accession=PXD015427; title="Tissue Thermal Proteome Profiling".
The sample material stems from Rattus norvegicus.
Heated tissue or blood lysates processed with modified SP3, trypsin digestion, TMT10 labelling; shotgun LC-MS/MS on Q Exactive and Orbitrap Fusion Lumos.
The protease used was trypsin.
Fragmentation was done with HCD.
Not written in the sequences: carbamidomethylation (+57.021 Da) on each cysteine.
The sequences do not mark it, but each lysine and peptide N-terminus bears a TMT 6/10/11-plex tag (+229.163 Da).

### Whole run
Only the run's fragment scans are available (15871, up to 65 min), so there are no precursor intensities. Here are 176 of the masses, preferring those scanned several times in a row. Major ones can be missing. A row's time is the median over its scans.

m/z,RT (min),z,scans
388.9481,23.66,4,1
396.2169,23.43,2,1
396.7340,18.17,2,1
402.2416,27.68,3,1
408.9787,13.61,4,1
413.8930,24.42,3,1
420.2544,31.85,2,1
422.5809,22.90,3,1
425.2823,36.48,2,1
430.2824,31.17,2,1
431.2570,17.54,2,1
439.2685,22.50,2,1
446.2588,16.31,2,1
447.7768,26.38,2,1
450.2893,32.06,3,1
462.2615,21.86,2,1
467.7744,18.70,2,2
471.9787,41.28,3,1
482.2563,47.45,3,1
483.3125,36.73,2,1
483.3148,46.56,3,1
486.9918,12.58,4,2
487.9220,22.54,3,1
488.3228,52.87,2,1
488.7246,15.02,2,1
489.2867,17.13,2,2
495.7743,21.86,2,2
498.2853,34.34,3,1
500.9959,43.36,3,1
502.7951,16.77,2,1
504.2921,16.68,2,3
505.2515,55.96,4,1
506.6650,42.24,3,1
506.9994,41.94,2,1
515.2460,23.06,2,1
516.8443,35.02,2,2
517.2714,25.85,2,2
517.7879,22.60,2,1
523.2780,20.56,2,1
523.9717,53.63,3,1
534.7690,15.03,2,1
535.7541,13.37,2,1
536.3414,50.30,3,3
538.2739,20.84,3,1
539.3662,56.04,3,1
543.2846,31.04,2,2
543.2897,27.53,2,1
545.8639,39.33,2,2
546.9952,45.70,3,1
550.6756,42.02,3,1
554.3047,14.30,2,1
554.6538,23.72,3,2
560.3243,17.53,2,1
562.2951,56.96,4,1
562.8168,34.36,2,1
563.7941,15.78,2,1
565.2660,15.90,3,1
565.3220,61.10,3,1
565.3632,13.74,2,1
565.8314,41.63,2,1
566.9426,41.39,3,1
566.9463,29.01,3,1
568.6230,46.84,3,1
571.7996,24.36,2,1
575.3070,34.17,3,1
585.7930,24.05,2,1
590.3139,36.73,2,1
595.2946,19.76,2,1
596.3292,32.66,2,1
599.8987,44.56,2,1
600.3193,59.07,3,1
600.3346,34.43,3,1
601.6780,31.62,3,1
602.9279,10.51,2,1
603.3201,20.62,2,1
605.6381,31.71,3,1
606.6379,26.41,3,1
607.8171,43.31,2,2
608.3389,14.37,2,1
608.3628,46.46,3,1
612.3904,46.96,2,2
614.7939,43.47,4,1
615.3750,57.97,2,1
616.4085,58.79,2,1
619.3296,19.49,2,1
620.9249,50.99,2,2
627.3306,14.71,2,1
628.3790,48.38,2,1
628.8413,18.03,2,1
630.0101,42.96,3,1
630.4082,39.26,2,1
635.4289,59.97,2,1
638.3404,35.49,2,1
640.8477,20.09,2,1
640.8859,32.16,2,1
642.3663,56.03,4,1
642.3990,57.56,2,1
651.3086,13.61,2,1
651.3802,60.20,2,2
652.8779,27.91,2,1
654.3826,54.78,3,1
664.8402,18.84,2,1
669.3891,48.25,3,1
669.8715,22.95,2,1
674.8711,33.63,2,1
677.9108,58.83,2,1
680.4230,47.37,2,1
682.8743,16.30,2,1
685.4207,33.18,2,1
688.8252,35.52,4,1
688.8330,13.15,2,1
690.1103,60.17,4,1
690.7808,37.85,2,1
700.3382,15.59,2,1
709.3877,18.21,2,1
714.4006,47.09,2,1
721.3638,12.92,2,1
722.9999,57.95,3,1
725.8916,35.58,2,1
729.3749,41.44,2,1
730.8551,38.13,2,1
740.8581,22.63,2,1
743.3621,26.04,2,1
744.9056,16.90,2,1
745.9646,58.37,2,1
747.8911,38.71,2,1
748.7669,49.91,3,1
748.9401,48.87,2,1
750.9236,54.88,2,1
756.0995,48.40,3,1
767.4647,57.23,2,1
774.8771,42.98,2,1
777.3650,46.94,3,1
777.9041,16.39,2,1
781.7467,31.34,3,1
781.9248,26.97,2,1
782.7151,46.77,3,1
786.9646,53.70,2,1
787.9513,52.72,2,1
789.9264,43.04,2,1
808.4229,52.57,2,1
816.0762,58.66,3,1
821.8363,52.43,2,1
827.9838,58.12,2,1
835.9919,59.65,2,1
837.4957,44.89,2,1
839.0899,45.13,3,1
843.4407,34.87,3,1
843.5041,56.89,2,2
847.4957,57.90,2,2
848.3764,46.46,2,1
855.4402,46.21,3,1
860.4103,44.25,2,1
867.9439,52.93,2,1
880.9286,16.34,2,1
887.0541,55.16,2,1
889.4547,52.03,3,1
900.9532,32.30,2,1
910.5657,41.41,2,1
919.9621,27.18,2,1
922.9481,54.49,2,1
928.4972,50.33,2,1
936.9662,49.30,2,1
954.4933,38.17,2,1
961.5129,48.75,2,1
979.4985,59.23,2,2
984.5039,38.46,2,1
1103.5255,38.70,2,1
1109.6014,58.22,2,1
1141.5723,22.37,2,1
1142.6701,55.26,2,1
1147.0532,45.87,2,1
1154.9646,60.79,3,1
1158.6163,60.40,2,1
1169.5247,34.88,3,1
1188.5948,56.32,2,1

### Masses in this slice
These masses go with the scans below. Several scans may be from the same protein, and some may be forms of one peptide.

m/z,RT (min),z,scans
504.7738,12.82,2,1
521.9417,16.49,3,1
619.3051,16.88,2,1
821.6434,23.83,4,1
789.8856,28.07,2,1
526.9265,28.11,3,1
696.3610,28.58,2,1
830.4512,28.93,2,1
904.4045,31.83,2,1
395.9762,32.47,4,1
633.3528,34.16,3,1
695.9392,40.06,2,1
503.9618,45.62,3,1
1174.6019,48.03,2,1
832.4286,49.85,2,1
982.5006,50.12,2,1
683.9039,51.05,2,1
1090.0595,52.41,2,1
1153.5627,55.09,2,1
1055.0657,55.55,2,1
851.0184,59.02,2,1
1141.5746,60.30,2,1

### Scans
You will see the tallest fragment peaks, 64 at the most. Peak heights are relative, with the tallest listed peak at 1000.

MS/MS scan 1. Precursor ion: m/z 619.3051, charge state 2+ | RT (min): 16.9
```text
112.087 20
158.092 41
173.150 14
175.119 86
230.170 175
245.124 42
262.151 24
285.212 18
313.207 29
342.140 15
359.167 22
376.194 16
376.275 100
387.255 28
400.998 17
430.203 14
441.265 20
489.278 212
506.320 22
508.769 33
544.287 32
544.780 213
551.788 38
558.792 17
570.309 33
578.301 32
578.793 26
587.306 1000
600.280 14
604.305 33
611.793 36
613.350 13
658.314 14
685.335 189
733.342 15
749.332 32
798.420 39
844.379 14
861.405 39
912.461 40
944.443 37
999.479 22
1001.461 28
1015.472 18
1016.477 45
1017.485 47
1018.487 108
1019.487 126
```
Peak annotations: 112.087 = immonium R-NH3; 158.092 = y1-NH3; 175.119 = y1; 230.170 = intact tag; 245.124 = y2-NH3; 262.151 = y2; 359.167 = y3-NH3; 376.194 = y3; 441.265 = b2-CH4SO; 489.278 = y4; 570.309 = b3-CH4SO; 587.306 = parent-CH4SO²⁺; 604.305 = y5; 685.335 = b4-CH4SO; 733.342 = y6; 749.332 = b4; 798.420 = b5-CH4SO; 844.379 = y7-NH3; 861.405 = y7; 912.461 = b6-CH4SO
Candidate: M[Oxidation]QEDLNSR 0.99
From: Microtubule-actin cross-linking factor 1 (Macf1, D3ZHV2)

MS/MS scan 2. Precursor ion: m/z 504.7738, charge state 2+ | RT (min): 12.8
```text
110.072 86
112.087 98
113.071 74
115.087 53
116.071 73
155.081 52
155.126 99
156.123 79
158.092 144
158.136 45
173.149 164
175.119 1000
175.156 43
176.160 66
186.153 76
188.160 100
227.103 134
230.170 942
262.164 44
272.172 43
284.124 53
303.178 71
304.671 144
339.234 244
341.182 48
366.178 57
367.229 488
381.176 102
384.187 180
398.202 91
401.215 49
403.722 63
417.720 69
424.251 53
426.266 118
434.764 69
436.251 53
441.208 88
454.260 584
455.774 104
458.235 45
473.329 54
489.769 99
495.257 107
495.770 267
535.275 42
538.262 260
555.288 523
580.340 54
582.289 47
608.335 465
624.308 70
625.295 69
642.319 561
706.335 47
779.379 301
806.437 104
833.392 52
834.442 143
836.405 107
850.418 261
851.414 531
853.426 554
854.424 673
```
Peak annotations: 110.072 = immonium H; 112.087 = immonium R-NH3; 155.081 = internal PG; 158.092 = y1-NH3; 175.119 = y1; 227.103 = internal PE; 230.170 = intact tag; 284.124 = internal GPE; 304.671 = b4²⁺; 339.234 = a1; 367.229 = b1; 381.176 = internal PGPE; 384.187 = y3-NH3; 401.215 = y3; 417.720 = b6²⁺; 426.266 = a2; 436.251 = b2-H2O; 441.208 = y4-NH3; 454.260 = b2; 458.235 = y4; 495.770 = parent-H2O²⁺; 538.262 = y5-NH3; 555.288 = y5; 580.340 = a4; 608.335 = b4; 624.308 = y6-H2O; 625.295 = y6-NH3; 642.319 = y6
Candidate: HSPGPER 0.99
From: CAP-Gly domain-containing linker protein 2 (Clip2, O55156)

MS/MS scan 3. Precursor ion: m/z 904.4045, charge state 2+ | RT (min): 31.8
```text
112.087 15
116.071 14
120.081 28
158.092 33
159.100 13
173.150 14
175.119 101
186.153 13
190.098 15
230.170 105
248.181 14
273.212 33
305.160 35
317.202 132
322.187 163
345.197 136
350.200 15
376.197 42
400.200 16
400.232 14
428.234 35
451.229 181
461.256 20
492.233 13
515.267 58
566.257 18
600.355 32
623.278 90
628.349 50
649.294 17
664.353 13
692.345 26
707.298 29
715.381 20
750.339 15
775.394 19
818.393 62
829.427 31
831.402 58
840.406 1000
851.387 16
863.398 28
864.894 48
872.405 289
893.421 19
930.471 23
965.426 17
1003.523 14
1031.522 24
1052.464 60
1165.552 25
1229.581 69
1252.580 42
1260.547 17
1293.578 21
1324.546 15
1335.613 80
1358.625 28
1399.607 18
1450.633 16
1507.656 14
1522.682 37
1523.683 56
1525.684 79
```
Peak annotations: 112.087 = immonium R-NH3; 120.081 = immonium F; 158.092 = y1-NH3; 175.119 = y1; 230.170 = intact tag; 305.160 = y2-NH3; 317.202 = a1; 322.187 = y2; 345.197 = b1; 428.234 = b2-CH4SO; 451.229 = y3; 492.233 = b2; 515.267 = b3-CH4SO; 566.257 = y4; 628.349 = b4-CH4SO; 649.294 = y5-CH4SO; 664.353 = a4; 692.345 = b4; 715.381 = b5-CH4SO; 750.339 = y6-CH4SO; 829.427 = b6-CH4SO; 851.387 = y7-CH4SO; 872.405 = parent-CH4SO²⁺; 893.421 = b6; 930.471 = b7-CH4SO; 965.426 = y8-CH4SO; 1031.522 = b8-CH4SO; 1052.464 = y9-CH4SO; 1165.552 = y10-CH4SO; 1252.580 = y11-CH4SO; 1293.578 = b10-CH4SO; 1399.607 = y12-CH4SO
Candidate: DM[Oxidation]SISNTTM[Oxidation]DEFR 0.99
From: Cullin-3 (Cul3, B5DF89)

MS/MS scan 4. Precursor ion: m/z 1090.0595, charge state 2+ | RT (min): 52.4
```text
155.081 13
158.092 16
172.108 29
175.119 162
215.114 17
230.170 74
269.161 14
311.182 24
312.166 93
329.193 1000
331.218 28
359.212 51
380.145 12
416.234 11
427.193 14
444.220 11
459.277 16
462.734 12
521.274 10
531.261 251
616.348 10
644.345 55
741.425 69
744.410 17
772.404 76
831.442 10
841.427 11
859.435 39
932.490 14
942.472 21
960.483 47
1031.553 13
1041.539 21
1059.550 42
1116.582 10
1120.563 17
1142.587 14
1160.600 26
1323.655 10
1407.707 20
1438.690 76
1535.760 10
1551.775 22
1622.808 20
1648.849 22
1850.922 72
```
Peak annotations: 155.081 = internal PG; 158.092 = y1-NH3; 175.119 = y1; 215.114 = y2-NH3; 230.170 = intact tag; 311.182 = y3-H2O; 312.166 = y3-NH3; 329.193 = y3; 331.218 = a1; 359.212 = b1; 380.145 = internal TYD; 416.234 = b2; 427.193 = y4-NH3; 444.220 = y4; 531.261 = b3; 616.348 = a4; 644.345 = b4; 741.425 = y7; 744.410 = a5; 772.404 = b5; 831.442 = a6; 841.427 = b6-H2O; 859.435 = b6; 932.490 = a7; 942.472 = b7-H2O; 960.483 = b7; 1031.553 = a8; 1041.539 = b8-H2O; 1059.550 = b8; 1120.563 = y10; 1142.587 = b9-H2O; 1160.600 = b9; 1323.655 = b10; 1407.707 = y13; 1438.690 = b11; 1535.760 = y14; 1551.775 = b12; 1622.808 = b13; 1648.849 = y15; 1850.922 = b15
Candidate: EGDIQSTVTYDLALDPGR 0.99
From: Integrin subunit alpha D (Itgam, A0A0G2K4L8)

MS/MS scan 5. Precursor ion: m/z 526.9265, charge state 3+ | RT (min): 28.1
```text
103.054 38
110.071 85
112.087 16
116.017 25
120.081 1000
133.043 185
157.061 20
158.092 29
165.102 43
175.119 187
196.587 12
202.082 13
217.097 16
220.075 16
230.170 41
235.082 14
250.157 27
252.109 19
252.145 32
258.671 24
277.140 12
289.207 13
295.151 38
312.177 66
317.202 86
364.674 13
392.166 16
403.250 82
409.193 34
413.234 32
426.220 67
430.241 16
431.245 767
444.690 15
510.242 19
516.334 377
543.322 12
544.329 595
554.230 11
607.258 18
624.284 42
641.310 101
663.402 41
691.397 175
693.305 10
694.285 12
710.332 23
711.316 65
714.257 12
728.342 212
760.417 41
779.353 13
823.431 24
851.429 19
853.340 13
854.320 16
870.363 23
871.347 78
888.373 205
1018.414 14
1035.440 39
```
Peak annotations: 110.071 = immonium H; 112.087 = immonium R-NH3; 120.081 = immonium F; 133.043 = immonium C(cam); 158.092 = y1-NH3; 175.119 = y1; 202.082 = internal SN; 230.170 = intact tag; 252.109 = internal NH; 289.207 = a1; 295.151 = y2-NH3; 312.177 = y2; 317.202 = b1; 364.674 = y6²⁺; 403.250 = a2; 409.193 = y3-NH3; 413.234 = b2-H2O; 426.220 = y3; 431.245 = b2; 444.690 = y7²⁺; 510.242 = y4-NH3; 516.334 = a3; 544.329 = b3; 624.284 = y5-NH3; 641.310 = y5; 663.402 = a4; 691.397 = b4; 710.332 = y6-H2O; 711.316 = y6-NH3; 728.342 = y6; 823.431 = a5; 851.429 = b5; 870.363 = y7-H2O; 871.347 = y7-NH3; 888.373 = y7; 1018.414 = y8-NH3; 1035.440 = y8
Candidate: SNIFCSNTNHR 0.99
From: PML nuclear body scaffold (Pml, F1M589)

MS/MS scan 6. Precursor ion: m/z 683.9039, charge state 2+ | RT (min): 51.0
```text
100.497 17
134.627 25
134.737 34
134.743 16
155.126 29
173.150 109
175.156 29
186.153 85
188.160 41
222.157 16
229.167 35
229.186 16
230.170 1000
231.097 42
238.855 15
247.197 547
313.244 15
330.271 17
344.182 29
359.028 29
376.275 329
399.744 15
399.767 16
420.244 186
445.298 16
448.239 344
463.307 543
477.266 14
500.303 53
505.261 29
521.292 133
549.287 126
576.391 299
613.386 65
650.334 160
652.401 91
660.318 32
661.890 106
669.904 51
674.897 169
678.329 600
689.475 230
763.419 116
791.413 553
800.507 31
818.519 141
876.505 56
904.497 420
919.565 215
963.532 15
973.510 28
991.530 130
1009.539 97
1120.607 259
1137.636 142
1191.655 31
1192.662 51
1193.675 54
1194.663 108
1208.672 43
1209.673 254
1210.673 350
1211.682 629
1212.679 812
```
Peak annotations: 230.170 = intact tag; 231.097 = internal TE; 344.182 = internal TEL; 376.275 = y1; 420.244 = a1; 445.298 = y2-H2O; 448.239 = b1; 463.307 = y2; 521.292 = a2; 549.287 = b2; 576.391 = y3; 650.334 = a3; 660.318 = b3-H2O; 674.897 = parent-H2O²⁺; 678.329 = b3; 689.475 = y4; 763.419 = a4; 791.413 = b4; 800.507 = y5-H2O; 818.519 = y5; 876.505 = a5; 904.497 = b5; 919.565 = y6; 963.532 = a6; 973.510 = b6-H2O; 991.530 = b6
Candidate: W[Dioxidation]TELLSK 0.90
From: Microtubule-actin cross-linking factor 1 (Macf1, D3ZHV2)

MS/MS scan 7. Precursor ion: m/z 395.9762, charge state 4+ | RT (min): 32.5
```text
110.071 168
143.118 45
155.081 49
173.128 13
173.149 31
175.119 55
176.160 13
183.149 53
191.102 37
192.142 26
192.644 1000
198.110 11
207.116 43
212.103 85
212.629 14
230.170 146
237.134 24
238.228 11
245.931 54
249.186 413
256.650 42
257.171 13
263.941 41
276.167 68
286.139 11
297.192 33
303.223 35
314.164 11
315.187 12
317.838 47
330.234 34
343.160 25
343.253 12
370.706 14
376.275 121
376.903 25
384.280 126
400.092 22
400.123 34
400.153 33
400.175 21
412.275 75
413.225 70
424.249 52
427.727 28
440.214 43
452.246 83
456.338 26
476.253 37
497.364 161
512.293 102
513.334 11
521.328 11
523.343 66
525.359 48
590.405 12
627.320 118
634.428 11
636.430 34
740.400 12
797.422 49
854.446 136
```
Peak annotations: no ion series assigned
Candidate: no reliable match

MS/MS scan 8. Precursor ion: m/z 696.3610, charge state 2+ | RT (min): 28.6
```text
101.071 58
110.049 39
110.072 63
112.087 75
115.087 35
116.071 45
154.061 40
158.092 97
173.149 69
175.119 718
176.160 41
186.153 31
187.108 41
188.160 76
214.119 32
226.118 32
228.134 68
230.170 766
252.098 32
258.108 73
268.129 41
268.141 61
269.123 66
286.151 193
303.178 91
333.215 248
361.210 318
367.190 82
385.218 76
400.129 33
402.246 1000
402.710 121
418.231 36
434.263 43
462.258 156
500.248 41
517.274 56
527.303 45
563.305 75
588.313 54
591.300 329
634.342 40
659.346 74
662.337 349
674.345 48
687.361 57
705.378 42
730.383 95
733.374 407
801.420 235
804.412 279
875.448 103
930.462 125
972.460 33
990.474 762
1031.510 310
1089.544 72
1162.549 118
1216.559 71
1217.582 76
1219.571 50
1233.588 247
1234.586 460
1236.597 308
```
Peak annotations: 101.071 = immonium Q; 112.087 = immonium R-NH3; 158.092 = y1-NH3; 175.119 = y1; 214.119 = internal AAA; 228.134 = internal VQ; 230.170 = intact tag; 258.108 = internal AAD; 286.151 = y2-NH3; 303.178 = y2; 333.215 = a1; 361.210 = b1; 385.218 = y3-NH3; 402.246 = y3; 434.263 = a2; 462.258 = b2; 500.248 = y4-NH3; 517.274 = y4; 563.305 = a3; 588.313 = y5; 591.300 = b3; 634.342 = a4; 659.346 = y6; 662.337 = b4; 687.361 = parent-H2O²⁺; 705.378 = a5; 730.383 = y7; 733.374 = b5; 801.420 = y8; 804.412 = b6; 875.448 = b7; 930.462 = y9; 972.460 = b8-H2O; 990.474 = b8; 1031.510 = y10; 1089.544 = b9
Candidate: MTEAAAADVQR 0.99
From: Cytosolic non-specific dipeptidase (Cndp2, Q6Q0N1)

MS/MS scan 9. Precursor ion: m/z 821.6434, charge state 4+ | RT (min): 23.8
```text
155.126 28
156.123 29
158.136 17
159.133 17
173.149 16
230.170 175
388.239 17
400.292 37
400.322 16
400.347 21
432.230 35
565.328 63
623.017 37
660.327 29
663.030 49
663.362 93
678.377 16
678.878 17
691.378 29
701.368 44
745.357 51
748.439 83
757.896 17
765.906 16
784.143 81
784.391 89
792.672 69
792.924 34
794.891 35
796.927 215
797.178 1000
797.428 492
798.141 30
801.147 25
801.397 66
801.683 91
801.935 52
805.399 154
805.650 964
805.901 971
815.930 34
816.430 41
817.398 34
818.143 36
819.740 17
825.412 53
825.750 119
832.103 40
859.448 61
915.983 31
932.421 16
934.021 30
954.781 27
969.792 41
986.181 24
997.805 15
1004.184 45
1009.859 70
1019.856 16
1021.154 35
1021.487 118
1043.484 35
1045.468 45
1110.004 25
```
Peak annotations: 230.170 = intact tag; 565.328 = y8²⁺; 663.030 = y16³⁺; 663.362 = y16³⁺ iso1; 678.377 = y10²⁺; 678.878 = y10²⁺ iso1; 701.368 = y17³⁺; 745.357 = b5-CH4SO; 748.439 = y5; 805.650 = parent-CH4SO⁴⁺; 805.901 = parent-CH4SO⁴⁺ iso1; 815.930 = y13²⁺; 816.430 = y13²⁺ iso1; 817.398 = parent-NH3⁴⁺; 825.750 = y20³⁺; 859.448 = y14²⁺; 915.983 = y15²⁺; 969.792 = y24³⁺
Candidate: M[Oxidation]ESTDEN[Deamidated]EDRLSTSSPEQPRPSTSK 0.55 / M[Oxidation]ESTDENEDRLSTSSPEQPRPSTSK selected as M+1 0.05 / another sequence or form 0.40
From: PML nuclear body scaffold (Pml, F1M589), if the peptide is right

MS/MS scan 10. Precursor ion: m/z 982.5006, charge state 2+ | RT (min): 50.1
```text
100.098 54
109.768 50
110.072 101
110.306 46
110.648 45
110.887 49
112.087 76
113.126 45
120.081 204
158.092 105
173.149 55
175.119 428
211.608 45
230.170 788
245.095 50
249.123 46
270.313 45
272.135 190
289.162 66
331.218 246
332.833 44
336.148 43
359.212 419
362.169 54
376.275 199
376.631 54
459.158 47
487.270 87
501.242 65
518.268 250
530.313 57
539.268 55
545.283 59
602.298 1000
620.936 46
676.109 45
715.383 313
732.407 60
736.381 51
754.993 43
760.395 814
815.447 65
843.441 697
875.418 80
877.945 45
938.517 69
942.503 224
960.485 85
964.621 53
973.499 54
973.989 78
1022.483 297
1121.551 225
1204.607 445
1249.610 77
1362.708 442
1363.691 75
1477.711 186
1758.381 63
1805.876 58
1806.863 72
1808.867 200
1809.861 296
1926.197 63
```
Peak annotations: 112.087 = immonium R-NH3; 120.081 = immonium F; 158.092 = y1-NH3; 175.119 = y1; 230.170 = intact tag; 272.135 = y2-NH3; 289.162 = y2; 331.218 = a1; 359.212 = b1; 362.169 = internal VFD; 487.270 = b2; 501.242 = y4-NH3; 518.268 = y4; 602.298 = b3; 715.383 = b4; 760.395 = y6; 815.447 = a5; 843.441 = b5; 875.418 = y7; 942.503 = b6; 973.499 = parent-H2O²⁺; 973.989 = parent-NH3²⁺; 1022.483 = y8; 1121.551 = y9; 1204.607 = b8; 1249.610 = y10; 1362.708 = y11; 1477.711 = y12
Candidate: EQDLQVFDLETQNR 0.99
From: Zinc finger protein 655 (Zfp655, A0A8I5ZQZ7)

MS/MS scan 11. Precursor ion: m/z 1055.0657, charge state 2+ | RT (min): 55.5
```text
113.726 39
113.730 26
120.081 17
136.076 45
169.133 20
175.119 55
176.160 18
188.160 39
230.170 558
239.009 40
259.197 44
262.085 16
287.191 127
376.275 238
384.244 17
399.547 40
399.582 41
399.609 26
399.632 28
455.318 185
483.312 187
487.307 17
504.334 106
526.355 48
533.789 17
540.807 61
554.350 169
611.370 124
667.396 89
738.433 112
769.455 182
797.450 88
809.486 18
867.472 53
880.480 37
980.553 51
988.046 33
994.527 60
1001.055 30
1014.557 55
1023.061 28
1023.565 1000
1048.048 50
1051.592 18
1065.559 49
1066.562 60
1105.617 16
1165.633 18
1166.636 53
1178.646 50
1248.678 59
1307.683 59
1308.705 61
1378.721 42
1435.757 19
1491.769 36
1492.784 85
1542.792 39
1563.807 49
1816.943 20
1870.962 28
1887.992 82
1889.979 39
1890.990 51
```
Peak annotations: 136.076 = immonium Y; 230.170 = intact tag; 259.197 = a1; 287.191 = b1; 376.275 = y1; 384.244 = b2; 455.318 = a3; 483.312 = b3; 487.307 = y2-NH3; 504.334 = y2; 526.355 = a4; 554.350 = b4; 611.370 = b5; 667.396 = y3; 738.433 = y4; 769.455 = a6; 797.450 = b6; 867.472 = y5; 980.553 = y6; 994.527 = b8-CH4SO; 1023.061 = parent-CH4SO²⁺; 1051.592 = y7; 1065.559 = b9-CH4SO; 1066.562 = b9-CH4SO iso1; 1165.633 = y8; 1178.646 = b10-CH4SO; 1248.678 = y9-CH4SO; 1378.721 = b12-CH4SO; 1491.769 = y11-CH4SO
Candidate: GPVAGWM[Oxidation]NALEAYQK 0.99
From: Cytosolic non-specific dipeptidase (Cndp2, Q6Q0N1)

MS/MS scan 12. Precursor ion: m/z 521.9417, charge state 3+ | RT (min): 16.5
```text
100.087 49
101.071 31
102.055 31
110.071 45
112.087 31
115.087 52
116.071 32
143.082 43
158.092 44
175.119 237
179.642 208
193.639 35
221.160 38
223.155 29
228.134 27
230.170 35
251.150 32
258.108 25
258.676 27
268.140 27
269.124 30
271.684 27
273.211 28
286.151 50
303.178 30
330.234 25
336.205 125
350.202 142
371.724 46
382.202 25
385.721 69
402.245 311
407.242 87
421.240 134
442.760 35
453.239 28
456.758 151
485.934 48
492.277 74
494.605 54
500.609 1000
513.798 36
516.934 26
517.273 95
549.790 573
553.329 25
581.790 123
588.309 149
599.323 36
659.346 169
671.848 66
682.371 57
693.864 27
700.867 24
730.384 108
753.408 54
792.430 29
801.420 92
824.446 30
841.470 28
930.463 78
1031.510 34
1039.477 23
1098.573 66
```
Against scan 8, the neutral mass is about 172.10 Da heavier. The peaks in common include scan 8's y3, y4, y5, y6, y7, y8, y9 and y10.
Peak annotations: 101.071 = immonium Q; 102.055 = immonium E; 112.087 = immonium R-NH3; 158.092 = y1-NH3; 175.119 = y1; 193.639 = b1²⁺; 230.170 = intact tag; 258.108 = internal AAD; 286.151 = y2-NH3; 303.178 = y2; 382.202 = b4²⁺; 402.245 = y3; 453.239 = b6²⁺; 500.609 = parent-CH4SO³⁺; 517.273 = y4; 581.790 = b9²⁺; 588.309 = y5; 659.346 = y6; 730.384 = y7; 801.420 = y8; 841.470 = b6-CH4SO; 930.463 = y9; 1031.510 = y10; 1098.573 = b9-CH4SO
Candidate: RM[Oxidation]TEAAAADVQR 0.99
From: Cytosolic non-specific dipeptidase (Cndp2, Q6Q0N1)

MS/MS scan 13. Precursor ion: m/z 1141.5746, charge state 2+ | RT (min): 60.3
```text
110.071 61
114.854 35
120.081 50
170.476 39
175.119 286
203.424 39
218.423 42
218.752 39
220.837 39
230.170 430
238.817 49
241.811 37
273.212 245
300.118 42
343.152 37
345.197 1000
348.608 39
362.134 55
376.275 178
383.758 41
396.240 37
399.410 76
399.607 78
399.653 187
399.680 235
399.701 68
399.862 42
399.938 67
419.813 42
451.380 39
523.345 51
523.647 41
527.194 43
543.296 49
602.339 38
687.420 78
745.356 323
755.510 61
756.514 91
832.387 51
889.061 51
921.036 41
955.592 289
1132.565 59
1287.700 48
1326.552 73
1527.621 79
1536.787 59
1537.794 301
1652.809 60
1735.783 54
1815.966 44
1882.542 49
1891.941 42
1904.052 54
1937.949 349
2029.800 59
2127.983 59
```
Peak annotations: 175.119 = y1; 230.170 = intact tag; 345.197 = b1; 543.296 = b3; 745.356 = b5; 755.510 = y6; 756.514 = y6 iso1; 832.387 = b6; 955.592 = y8; 1132.565 = parent-NH3²⁺; 1326.552 = b10; 1536.787 = y13; 1537.794 = y13 iso1
Candidate: DPTSDSYSEDAELLLQIR selected as M+1 0.90
From: SUMO-activating enzyme subunit 1 (Sae1, Q6AXQ0)

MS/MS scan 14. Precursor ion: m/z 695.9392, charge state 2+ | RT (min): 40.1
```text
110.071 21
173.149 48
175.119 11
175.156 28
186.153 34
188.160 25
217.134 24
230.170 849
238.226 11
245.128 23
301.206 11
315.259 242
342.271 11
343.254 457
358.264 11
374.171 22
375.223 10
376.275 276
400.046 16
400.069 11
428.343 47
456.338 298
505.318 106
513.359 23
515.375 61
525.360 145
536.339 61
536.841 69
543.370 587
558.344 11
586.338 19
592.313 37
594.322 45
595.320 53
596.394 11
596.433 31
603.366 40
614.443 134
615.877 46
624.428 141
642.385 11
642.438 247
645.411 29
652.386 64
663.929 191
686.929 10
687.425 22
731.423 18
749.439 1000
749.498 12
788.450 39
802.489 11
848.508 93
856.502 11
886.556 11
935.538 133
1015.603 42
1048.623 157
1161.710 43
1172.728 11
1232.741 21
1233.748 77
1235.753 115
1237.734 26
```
Peak annotations: 217.134 = internal PF-CO; 230.170 = intact tag; 245.128 = internal PF; 315.259 = a1; 343.254 = b1; 358.264 = y1-H2O; 374.171 = internal PFE; 375.223 = y4²⁺; 376.275 = y1; 428.343 = a2; 456.338 = b2; 505.318 = y2; 515.375 = a3; 525.360 = b3-H2O; 543.370 = b3; 614.443 = a4; 624.428 = b4-H2O; 642.438 = b4; 652.386 = y3; 686.929 = parent-H2O²⁺; 687.425 = parent-NH3²⁺; 731.423 = y4-H2O; 749.439 = y4; 848.508 = y5; 886.556 = b6; 935.538 = y6; 1015.603 = b7; 1048.623 = y7
Candidate: LLSVPFEK 0.99
From: 6-phosphogluconolactonase (Pgls, P85971)

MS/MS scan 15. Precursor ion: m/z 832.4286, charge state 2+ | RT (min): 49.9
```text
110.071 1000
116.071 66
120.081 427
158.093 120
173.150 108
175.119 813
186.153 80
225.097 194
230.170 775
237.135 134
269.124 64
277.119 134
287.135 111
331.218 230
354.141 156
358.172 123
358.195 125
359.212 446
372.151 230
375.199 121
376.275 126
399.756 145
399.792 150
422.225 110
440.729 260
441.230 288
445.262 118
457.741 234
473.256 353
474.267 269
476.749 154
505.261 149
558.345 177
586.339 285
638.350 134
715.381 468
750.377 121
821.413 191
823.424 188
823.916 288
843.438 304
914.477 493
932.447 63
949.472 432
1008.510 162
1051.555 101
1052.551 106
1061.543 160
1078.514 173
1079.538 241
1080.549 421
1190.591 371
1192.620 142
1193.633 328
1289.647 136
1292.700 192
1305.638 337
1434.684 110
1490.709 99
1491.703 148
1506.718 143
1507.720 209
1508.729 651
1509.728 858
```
Peak annotations: 120.081 = immonium F; 158.093 = y1-NH3; 175.119 = y1; 230.170 = intact tag; 277.119 = internal FE; 287.135 = y2-NH3; 331.218 = a1; 358.172 = y3-NH3; 359.212 = b1; 375.199 = y3; 445.262 = a2; 473.256 = b2; 474.267 = y4; 558.345 = a3; 586.339 = b3; 715.381 = b4; 750.377 = y6; 821.413 = y7; 823.424 = parent-H2O²⁺; 823.916 = parent-NH3²⁺; 843.438 = b5; 914.477 = b6; 932.447 = y8-NH3; 949.472 = y8; 1061.543 = b7; 1078.514 = y9; 1190.591 = b8; 1289.647 = b9; 1305.638 = y11
Candidate: ENLEQAFEVAER 0.99
From: Microtubule-actin cross-linking factor 1 (Macf1, D3ZHV2)

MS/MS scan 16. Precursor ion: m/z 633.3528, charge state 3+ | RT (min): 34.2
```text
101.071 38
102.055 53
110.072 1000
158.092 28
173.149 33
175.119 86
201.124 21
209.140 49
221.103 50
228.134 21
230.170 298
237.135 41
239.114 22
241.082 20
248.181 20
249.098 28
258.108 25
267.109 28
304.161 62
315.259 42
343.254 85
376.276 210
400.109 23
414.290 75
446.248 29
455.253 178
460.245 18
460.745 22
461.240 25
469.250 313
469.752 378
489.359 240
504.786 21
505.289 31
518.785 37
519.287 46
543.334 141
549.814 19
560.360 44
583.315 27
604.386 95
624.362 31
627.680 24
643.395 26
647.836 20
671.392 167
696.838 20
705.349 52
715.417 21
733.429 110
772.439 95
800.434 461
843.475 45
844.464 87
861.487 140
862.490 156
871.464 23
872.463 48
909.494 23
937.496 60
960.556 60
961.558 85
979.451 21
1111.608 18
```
Peak annotations: 101.071 = immonium Q; 102.055 = immonium E; 110.072 = immonium H; 209.140 = internal HV-CO; 228.134 = internal VQ; 230.170 = intact tag; 237.135 = internal HV; 239.114 = internal EH-CO; 249.098 = internal EH-H2O; 258.108 = internal EQ; 267.109 = internal EH; 315.259 = a1; 343.254 = b1; 376.276 = y1; 414.290 = b2; 460.245 = b6-H2O²⁺; 460.745 = b6-H2O²⁺ iso1; 469.250 = b6²⁺; 469.752 = b6²⁺ iso1; 489.359 = y2; 518.785 = b7²⁺; 519.287 = b7²⁺ iso1; 543.334 = b3; 604.386 = y3; 643.395 = a4; 671.392 = b4; 715.417 = y4-H2O; 733.429 = y4; 772.439 = a5; 800.434 = b5; 843.475 = y5-H2O; 844.464 = y5-NH3; 861.487 = y5; 862.490 = y5 iso1; 909.494 = a6; 937.496 = b6; 960.556 = y6; 961.558 = y6 iso1
Candidate: IAEQEHVQEDLK selected as M+1 0.99
From: Microtubule-actin cross-linking factor 1 (Macf1, D3ZHV2)

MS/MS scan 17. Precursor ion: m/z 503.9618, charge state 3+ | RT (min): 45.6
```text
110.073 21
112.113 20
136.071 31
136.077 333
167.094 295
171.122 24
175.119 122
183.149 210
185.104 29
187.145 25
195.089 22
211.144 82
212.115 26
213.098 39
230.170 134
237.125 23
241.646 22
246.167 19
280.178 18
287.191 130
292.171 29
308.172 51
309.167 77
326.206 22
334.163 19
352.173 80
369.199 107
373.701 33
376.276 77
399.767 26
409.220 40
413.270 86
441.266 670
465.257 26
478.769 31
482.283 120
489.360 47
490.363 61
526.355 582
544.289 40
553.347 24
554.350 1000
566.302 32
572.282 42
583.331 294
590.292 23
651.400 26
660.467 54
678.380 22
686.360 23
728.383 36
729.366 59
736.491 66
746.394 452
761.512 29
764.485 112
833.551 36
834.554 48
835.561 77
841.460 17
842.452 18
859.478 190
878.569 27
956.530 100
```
Peak annotations: no ion series assigned
Candidate: unidentified

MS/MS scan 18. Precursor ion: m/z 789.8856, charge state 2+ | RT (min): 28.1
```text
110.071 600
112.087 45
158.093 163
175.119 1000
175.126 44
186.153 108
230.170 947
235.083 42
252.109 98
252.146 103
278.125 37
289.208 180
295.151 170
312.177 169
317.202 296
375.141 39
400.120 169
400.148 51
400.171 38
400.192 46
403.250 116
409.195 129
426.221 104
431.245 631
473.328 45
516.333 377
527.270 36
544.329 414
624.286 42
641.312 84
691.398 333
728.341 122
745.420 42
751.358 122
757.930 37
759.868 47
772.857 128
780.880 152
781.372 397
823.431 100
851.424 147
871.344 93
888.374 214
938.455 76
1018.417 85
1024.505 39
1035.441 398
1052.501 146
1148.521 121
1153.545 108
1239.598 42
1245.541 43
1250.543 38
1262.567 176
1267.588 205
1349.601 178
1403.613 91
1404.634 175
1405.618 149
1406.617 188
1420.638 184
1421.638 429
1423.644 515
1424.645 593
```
The same neutral mass as scan 5, in a different charge state and at about the same time. Recurring here: scan 5's b5, y1, y2, y3, y5, y6, y7 and y8.
Peak annotations: 110.071 = immonium H; 112.087 = immonium R-NH3; 158.093 = y1-NH3; 175.119 = y1; 230.170 = intact tag; 252.109 = internal NH; 289.208 = a1; 295.151 = y2-NH3; 312.177 = y2; 317.202 = b1; 403.250 = a2; 409.195 = y3-NH3; 426.221 = y3; 431.245 = b2; 516.333 = a3; 527.270 = y4; 544.329 = b3; 624.286 = y5-NH3; 641.312 = y5; 691.398 = b4; 728.341 = y6; 780.880 = parent-H2O²⁺; 781.372 = parent-NH3²⁺; 823.431 = a5; 851.424 = b5; 871.344 = y7-NH3; 888.374 = y7; 938.455 = b6; 1018.417 = y8-NH3; 1024.505 = a7; 1035.441 = y8; 1052.501 = b7; 1148.521 = y9; 1153.545 = b8; 1239.598 = a9; 1245.541 = y10-NH3; 1262.567 = y10; 1267.588 = b9; 1404.634 = b10
Candidate: SNIFCSNTNHR 0.99
From: PML nuclear body scaffold (Pml, F1M589)

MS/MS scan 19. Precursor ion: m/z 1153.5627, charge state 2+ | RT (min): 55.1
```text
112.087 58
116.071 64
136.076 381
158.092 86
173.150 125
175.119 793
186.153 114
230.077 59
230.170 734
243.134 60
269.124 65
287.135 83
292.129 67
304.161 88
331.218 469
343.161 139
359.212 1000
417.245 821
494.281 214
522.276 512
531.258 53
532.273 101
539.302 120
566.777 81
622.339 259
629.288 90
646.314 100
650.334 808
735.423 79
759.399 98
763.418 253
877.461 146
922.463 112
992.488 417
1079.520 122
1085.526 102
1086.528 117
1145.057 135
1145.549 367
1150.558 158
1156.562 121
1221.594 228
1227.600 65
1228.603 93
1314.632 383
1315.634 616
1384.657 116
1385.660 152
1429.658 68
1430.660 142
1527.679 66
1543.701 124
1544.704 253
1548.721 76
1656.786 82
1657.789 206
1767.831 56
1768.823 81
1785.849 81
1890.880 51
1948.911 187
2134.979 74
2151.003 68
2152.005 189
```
Peak annotations: 112.087 = immonium R-NH3; 136.076 = immonium Y; 158.092 = y1-NH3; 175.119 = y1; 230.077 = internal ND; 230.170 = intact tag; 243.134 = internal LE; 287.135 = y2-NH3; 292.129 = internal YQ; 304.161 = y2; 331.218 = a1; 343.161 = internal LND; 359.212 = b1; 417.245 = y3; 494.281 = a2; 522.276 = b2; 532.273 = y4; 622.339 = a3; 629.288 = y5-NH3; 646.314 = y5; 650.334 = b3; 735.423 = a4; 759.399 = y6; 763.418 = b4; 877.461 = b5; 922.463 = y7; 992.488 = b6; 1079.520 = b7; 1085.526 = y8; 1086.528 = y8 iso1; 1145.057 = parent-NH3²⁺; 1150.558 = b8; 1156.562 = y9; 1221.594 = b9; 1227.600 = y10; 1228.603 = y10 iso1; 1314.632 = y11; 1315.634 = y11 iso1; 1384.657 = b10; 1385.660 = b10 iso1; 1429.658 = y12; 1543.701 = y13; 1656.786 = y14; 1767.831 = y15-NH3; 1768.823 = y15-NH3 iso1
Candidate: EYQLNDSAAYYLNDLER 0.99
From: Guanine nucleotide-binding protein G(i) subunit alpha-2 (Gnai2, P04897)

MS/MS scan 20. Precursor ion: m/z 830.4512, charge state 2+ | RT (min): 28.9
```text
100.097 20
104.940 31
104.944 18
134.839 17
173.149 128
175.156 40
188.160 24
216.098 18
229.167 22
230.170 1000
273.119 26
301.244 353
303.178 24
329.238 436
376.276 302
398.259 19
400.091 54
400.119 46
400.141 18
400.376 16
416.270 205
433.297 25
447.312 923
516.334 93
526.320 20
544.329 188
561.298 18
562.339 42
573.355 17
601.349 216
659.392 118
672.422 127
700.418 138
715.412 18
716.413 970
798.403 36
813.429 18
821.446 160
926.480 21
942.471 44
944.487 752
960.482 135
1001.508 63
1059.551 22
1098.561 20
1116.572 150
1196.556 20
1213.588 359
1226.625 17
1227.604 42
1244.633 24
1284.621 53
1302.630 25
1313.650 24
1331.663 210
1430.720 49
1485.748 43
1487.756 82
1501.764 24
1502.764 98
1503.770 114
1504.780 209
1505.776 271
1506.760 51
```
Peak annotations: 216.098 = internal SQ; 230.170 = intact tag; 273.119 = internal SQG; 301.244 = a1; 329.238 = b1; 376.276 = y1; 398.259 = b2-H2O; 416.270 = b2; 447.312 = y2; 516.334 = a3; 526.320 = b3-H2O; 544.329 = b3; 562.339 = y3; 573.355 = a4; 601.349 = b4; 659.392 = y4; 672.422 = a5; 700.418 = b5; 716.413 = y5; 813.429 = y6-H2O; 821.446 = parent-H2O²⁺; 926.480 = b7-H2O; 942.471 = y7-H2O; 944.487 = b7; 960.482 = y7; 1001.508 = b8; 1059.551 = y8; 1098.561 = b9; 1116.572 = y9; 1196.556 = b10-NH3; 1213.588 = b10; 1226.625 = y10-H2O; 1227.604 = y10-NH3; 1244.633 = y10; 1284.621 = b11; 1313.650 = y11-H2O; 1331.663 = y11
Candidate: VSQGVEDGPDAK 0.99
From: SUMO-activating enzyme subunit 1 (Sae1, Q6AXQ0)

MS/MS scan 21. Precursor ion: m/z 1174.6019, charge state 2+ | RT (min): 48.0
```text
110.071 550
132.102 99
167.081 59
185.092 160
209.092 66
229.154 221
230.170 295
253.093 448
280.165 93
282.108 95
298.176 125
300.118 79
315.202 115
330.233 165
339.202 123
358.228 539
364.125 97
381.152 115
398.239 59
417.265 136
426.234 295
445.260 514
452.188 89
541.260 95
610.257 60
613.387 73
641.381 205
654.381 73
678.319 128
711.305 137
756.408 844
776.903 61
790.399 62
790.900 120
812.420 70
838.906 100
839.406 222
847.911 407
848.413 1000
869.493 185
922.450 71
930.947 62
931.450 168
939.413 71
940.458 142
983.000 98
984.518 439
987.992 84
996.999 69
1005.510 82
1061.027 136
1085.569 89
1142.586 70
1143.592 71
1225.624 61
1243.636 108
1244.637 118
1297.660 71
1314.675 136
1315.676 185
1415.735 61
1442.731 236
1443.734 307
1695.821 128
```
Peak annotations: 110.071 = immonium H; 132.102 = y1; 167.081 = internal SP-H2O; 185.092 = internal SP; 229.154 = y2; 230.170 = intact tag; 253.093 = internal HD; 280.165 = internal PSL-H2O; 282.108 = internal DPS-H2O; 298.176 = internal PSL; 300.118 = internal DPS; 330.233 = a1; 339.202 = y3-H2O; 358.228 = b1; 381.152 = internal QHD; 417.265 = a2; 426.234 = internal PSLQ; 445.260 = b2; 452.188 = internal AQHD; 613.387 = a4; 641.381 = b4; 654.381 = y6; 756.408 = b5; 790.399 = b13²⁺; 838.906 = b14-H2O²⁺; 839.406 = b14-NH3²⁺; 847.911 = b14²⁺; 869.493 = b6; 930.947 = b16-H2O²⁺; 931.450 = b16-NH3²⁺; 984.518 = b7; 987.992 = b17-NH3²⁺; 1085.569 = b8; 1142.586 = b9; 1143.592 = b9 iso1; 1225.624 = b10-H2O; 1243.636 = b10; 1244.637 = b10 iso1; 1314.675 = b11; 1315.676 = b11 iso1; 1442.731 = b12; 1443.734 = b12 iso1
Candidate: QSPVDIDTGTAQHDPSLQPL 0.99
From: Carbonic anhydrase 2 (Ca2, P27139)

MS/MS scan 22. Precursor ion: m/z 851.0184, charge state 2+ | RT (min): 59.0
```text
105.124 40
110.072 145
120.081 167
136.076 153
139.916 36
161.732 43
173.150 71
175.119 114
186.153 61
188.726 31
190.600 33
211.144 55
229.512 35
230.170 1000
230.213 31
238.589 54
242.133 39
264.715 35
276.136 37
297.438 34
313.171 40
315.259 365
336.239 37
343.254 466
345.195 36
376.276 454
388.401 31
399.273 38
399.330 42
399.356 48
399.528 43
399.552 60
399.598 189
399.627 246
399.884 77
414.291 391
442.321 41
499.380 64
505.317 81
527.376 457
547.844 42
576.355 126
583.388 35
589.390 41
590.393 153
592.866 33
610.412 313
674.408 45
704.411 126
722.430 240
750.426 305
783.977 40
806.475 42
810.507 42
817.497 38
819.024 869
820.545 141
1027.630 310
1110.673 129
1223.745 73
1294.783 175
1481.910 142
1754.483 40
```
Peak annotations: 230.170 = intact tag; 315.259 = a1; 343.254 = b1; 376.276 = y1; 414.291 = b2; 499.380 = a3; 505.317 = y2; 527.376 = b3; 576.355 = y3; 610.412 = b4-CH4SO; 674.408 = b4; 704.411 = y4; 817.497 = y5; 819.024 = parent-CH4SO²⁺; 820.545 = b6-CH4SO; 1027.630 = y7; 1110.673 = y8-CH4SO; 1294.783 = y10-CH4SO
Candidate: IALM[Oxidation]PLLQAEK 0.90
From: NADH dehydrogenase [ubiquinone] 1 alpha subcomplex subunit 13 (Yjefn3, A0ABK0LD16)

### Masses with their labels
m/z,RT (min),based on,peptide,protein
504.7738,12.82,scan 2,HSPGPER,Clip2
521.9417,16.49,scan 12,RM[Oxidation]TEAAAADVQR,Cndp2
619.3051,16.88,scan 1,M[Oxidation]QEDLNSR,Macf1
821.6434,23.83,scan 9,M[Oxidation]ESTDEN[Deamidated]EDRLSTSSPEQPRPSTSK (uncertain),"Pml, if the peptide is right"
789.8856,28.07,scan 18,SNIFCSNTNHR,Pml
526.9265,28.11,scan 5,SNIFCSNTNHR,Pml
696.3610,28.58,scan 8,MTEAAAADVQR,Cndp2
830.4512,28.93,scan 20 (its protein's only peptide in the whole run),VSQGVEDGPDAK,Sae1 (rests on one peptide)
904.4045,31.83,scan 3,DM[Oxidation]SISNTTM[Oxidation]DEFR,Cul3
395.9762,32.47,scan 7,unassigned,-
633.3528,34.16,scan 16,IAEQEHVQEDLK selected as M+1,Macf1
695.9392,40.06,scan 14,LLSVPFEK,Pgls
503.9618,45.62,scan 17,unassigned,-
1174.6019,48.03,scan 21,QSPVDIDTGTAQHDPSLQPL,Ca2
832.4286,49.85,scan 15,ENLEQAFEVAER,Macf1
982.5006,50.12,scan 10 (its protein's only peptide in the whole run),EQDLQVFDLETQNR,Zfp655 (rests on one peptide)
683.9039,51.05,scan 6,W[Dioxidation]TELLSK,Macf1
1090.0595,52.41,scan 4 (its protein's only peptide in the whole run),EGDIQSTVTYDLALDPGR,Itgam (rests on one peptide)
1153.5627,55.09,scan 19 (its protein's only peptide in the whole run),EYQLNDSAAYYLNDLER,Gnai2 (rests on one peptide)
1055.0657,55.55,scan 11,GPVAGWM[Oxidation]NALEAYQK,Cndp2
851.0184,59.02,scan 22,IALM[Oxidation]PLLQAEK,Yjefn3
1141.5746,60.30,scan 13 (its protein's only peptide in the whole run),DPTSDSYSEDAELLLQIR selected as M+1,Sae1 (rests on one peptide)

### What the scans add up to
- Scans 1, 6, 15 and 16: 4 peptides of Microtubule-actin cross-linking factor 1 (Macf1, D3ZHV2). These scans cover residues 253-264, 1091-1102, 2483-2490 and 3367-3373 of its 5430 residues.
- Scans 8, 11 and 12: 3 peptides of Cytosolic non-specific dipeptidase (Cndp2, Q6Q0N1). These scans cover residues 43-54 and 135-149 of its 475 residues.
- Scans 13 and 20: 2 peptides of SUMO-activating enzyme subunit 1 (Sae1, Q6AXQ0). These scans cover residues 187-198 and 259-276 of its 349 residues.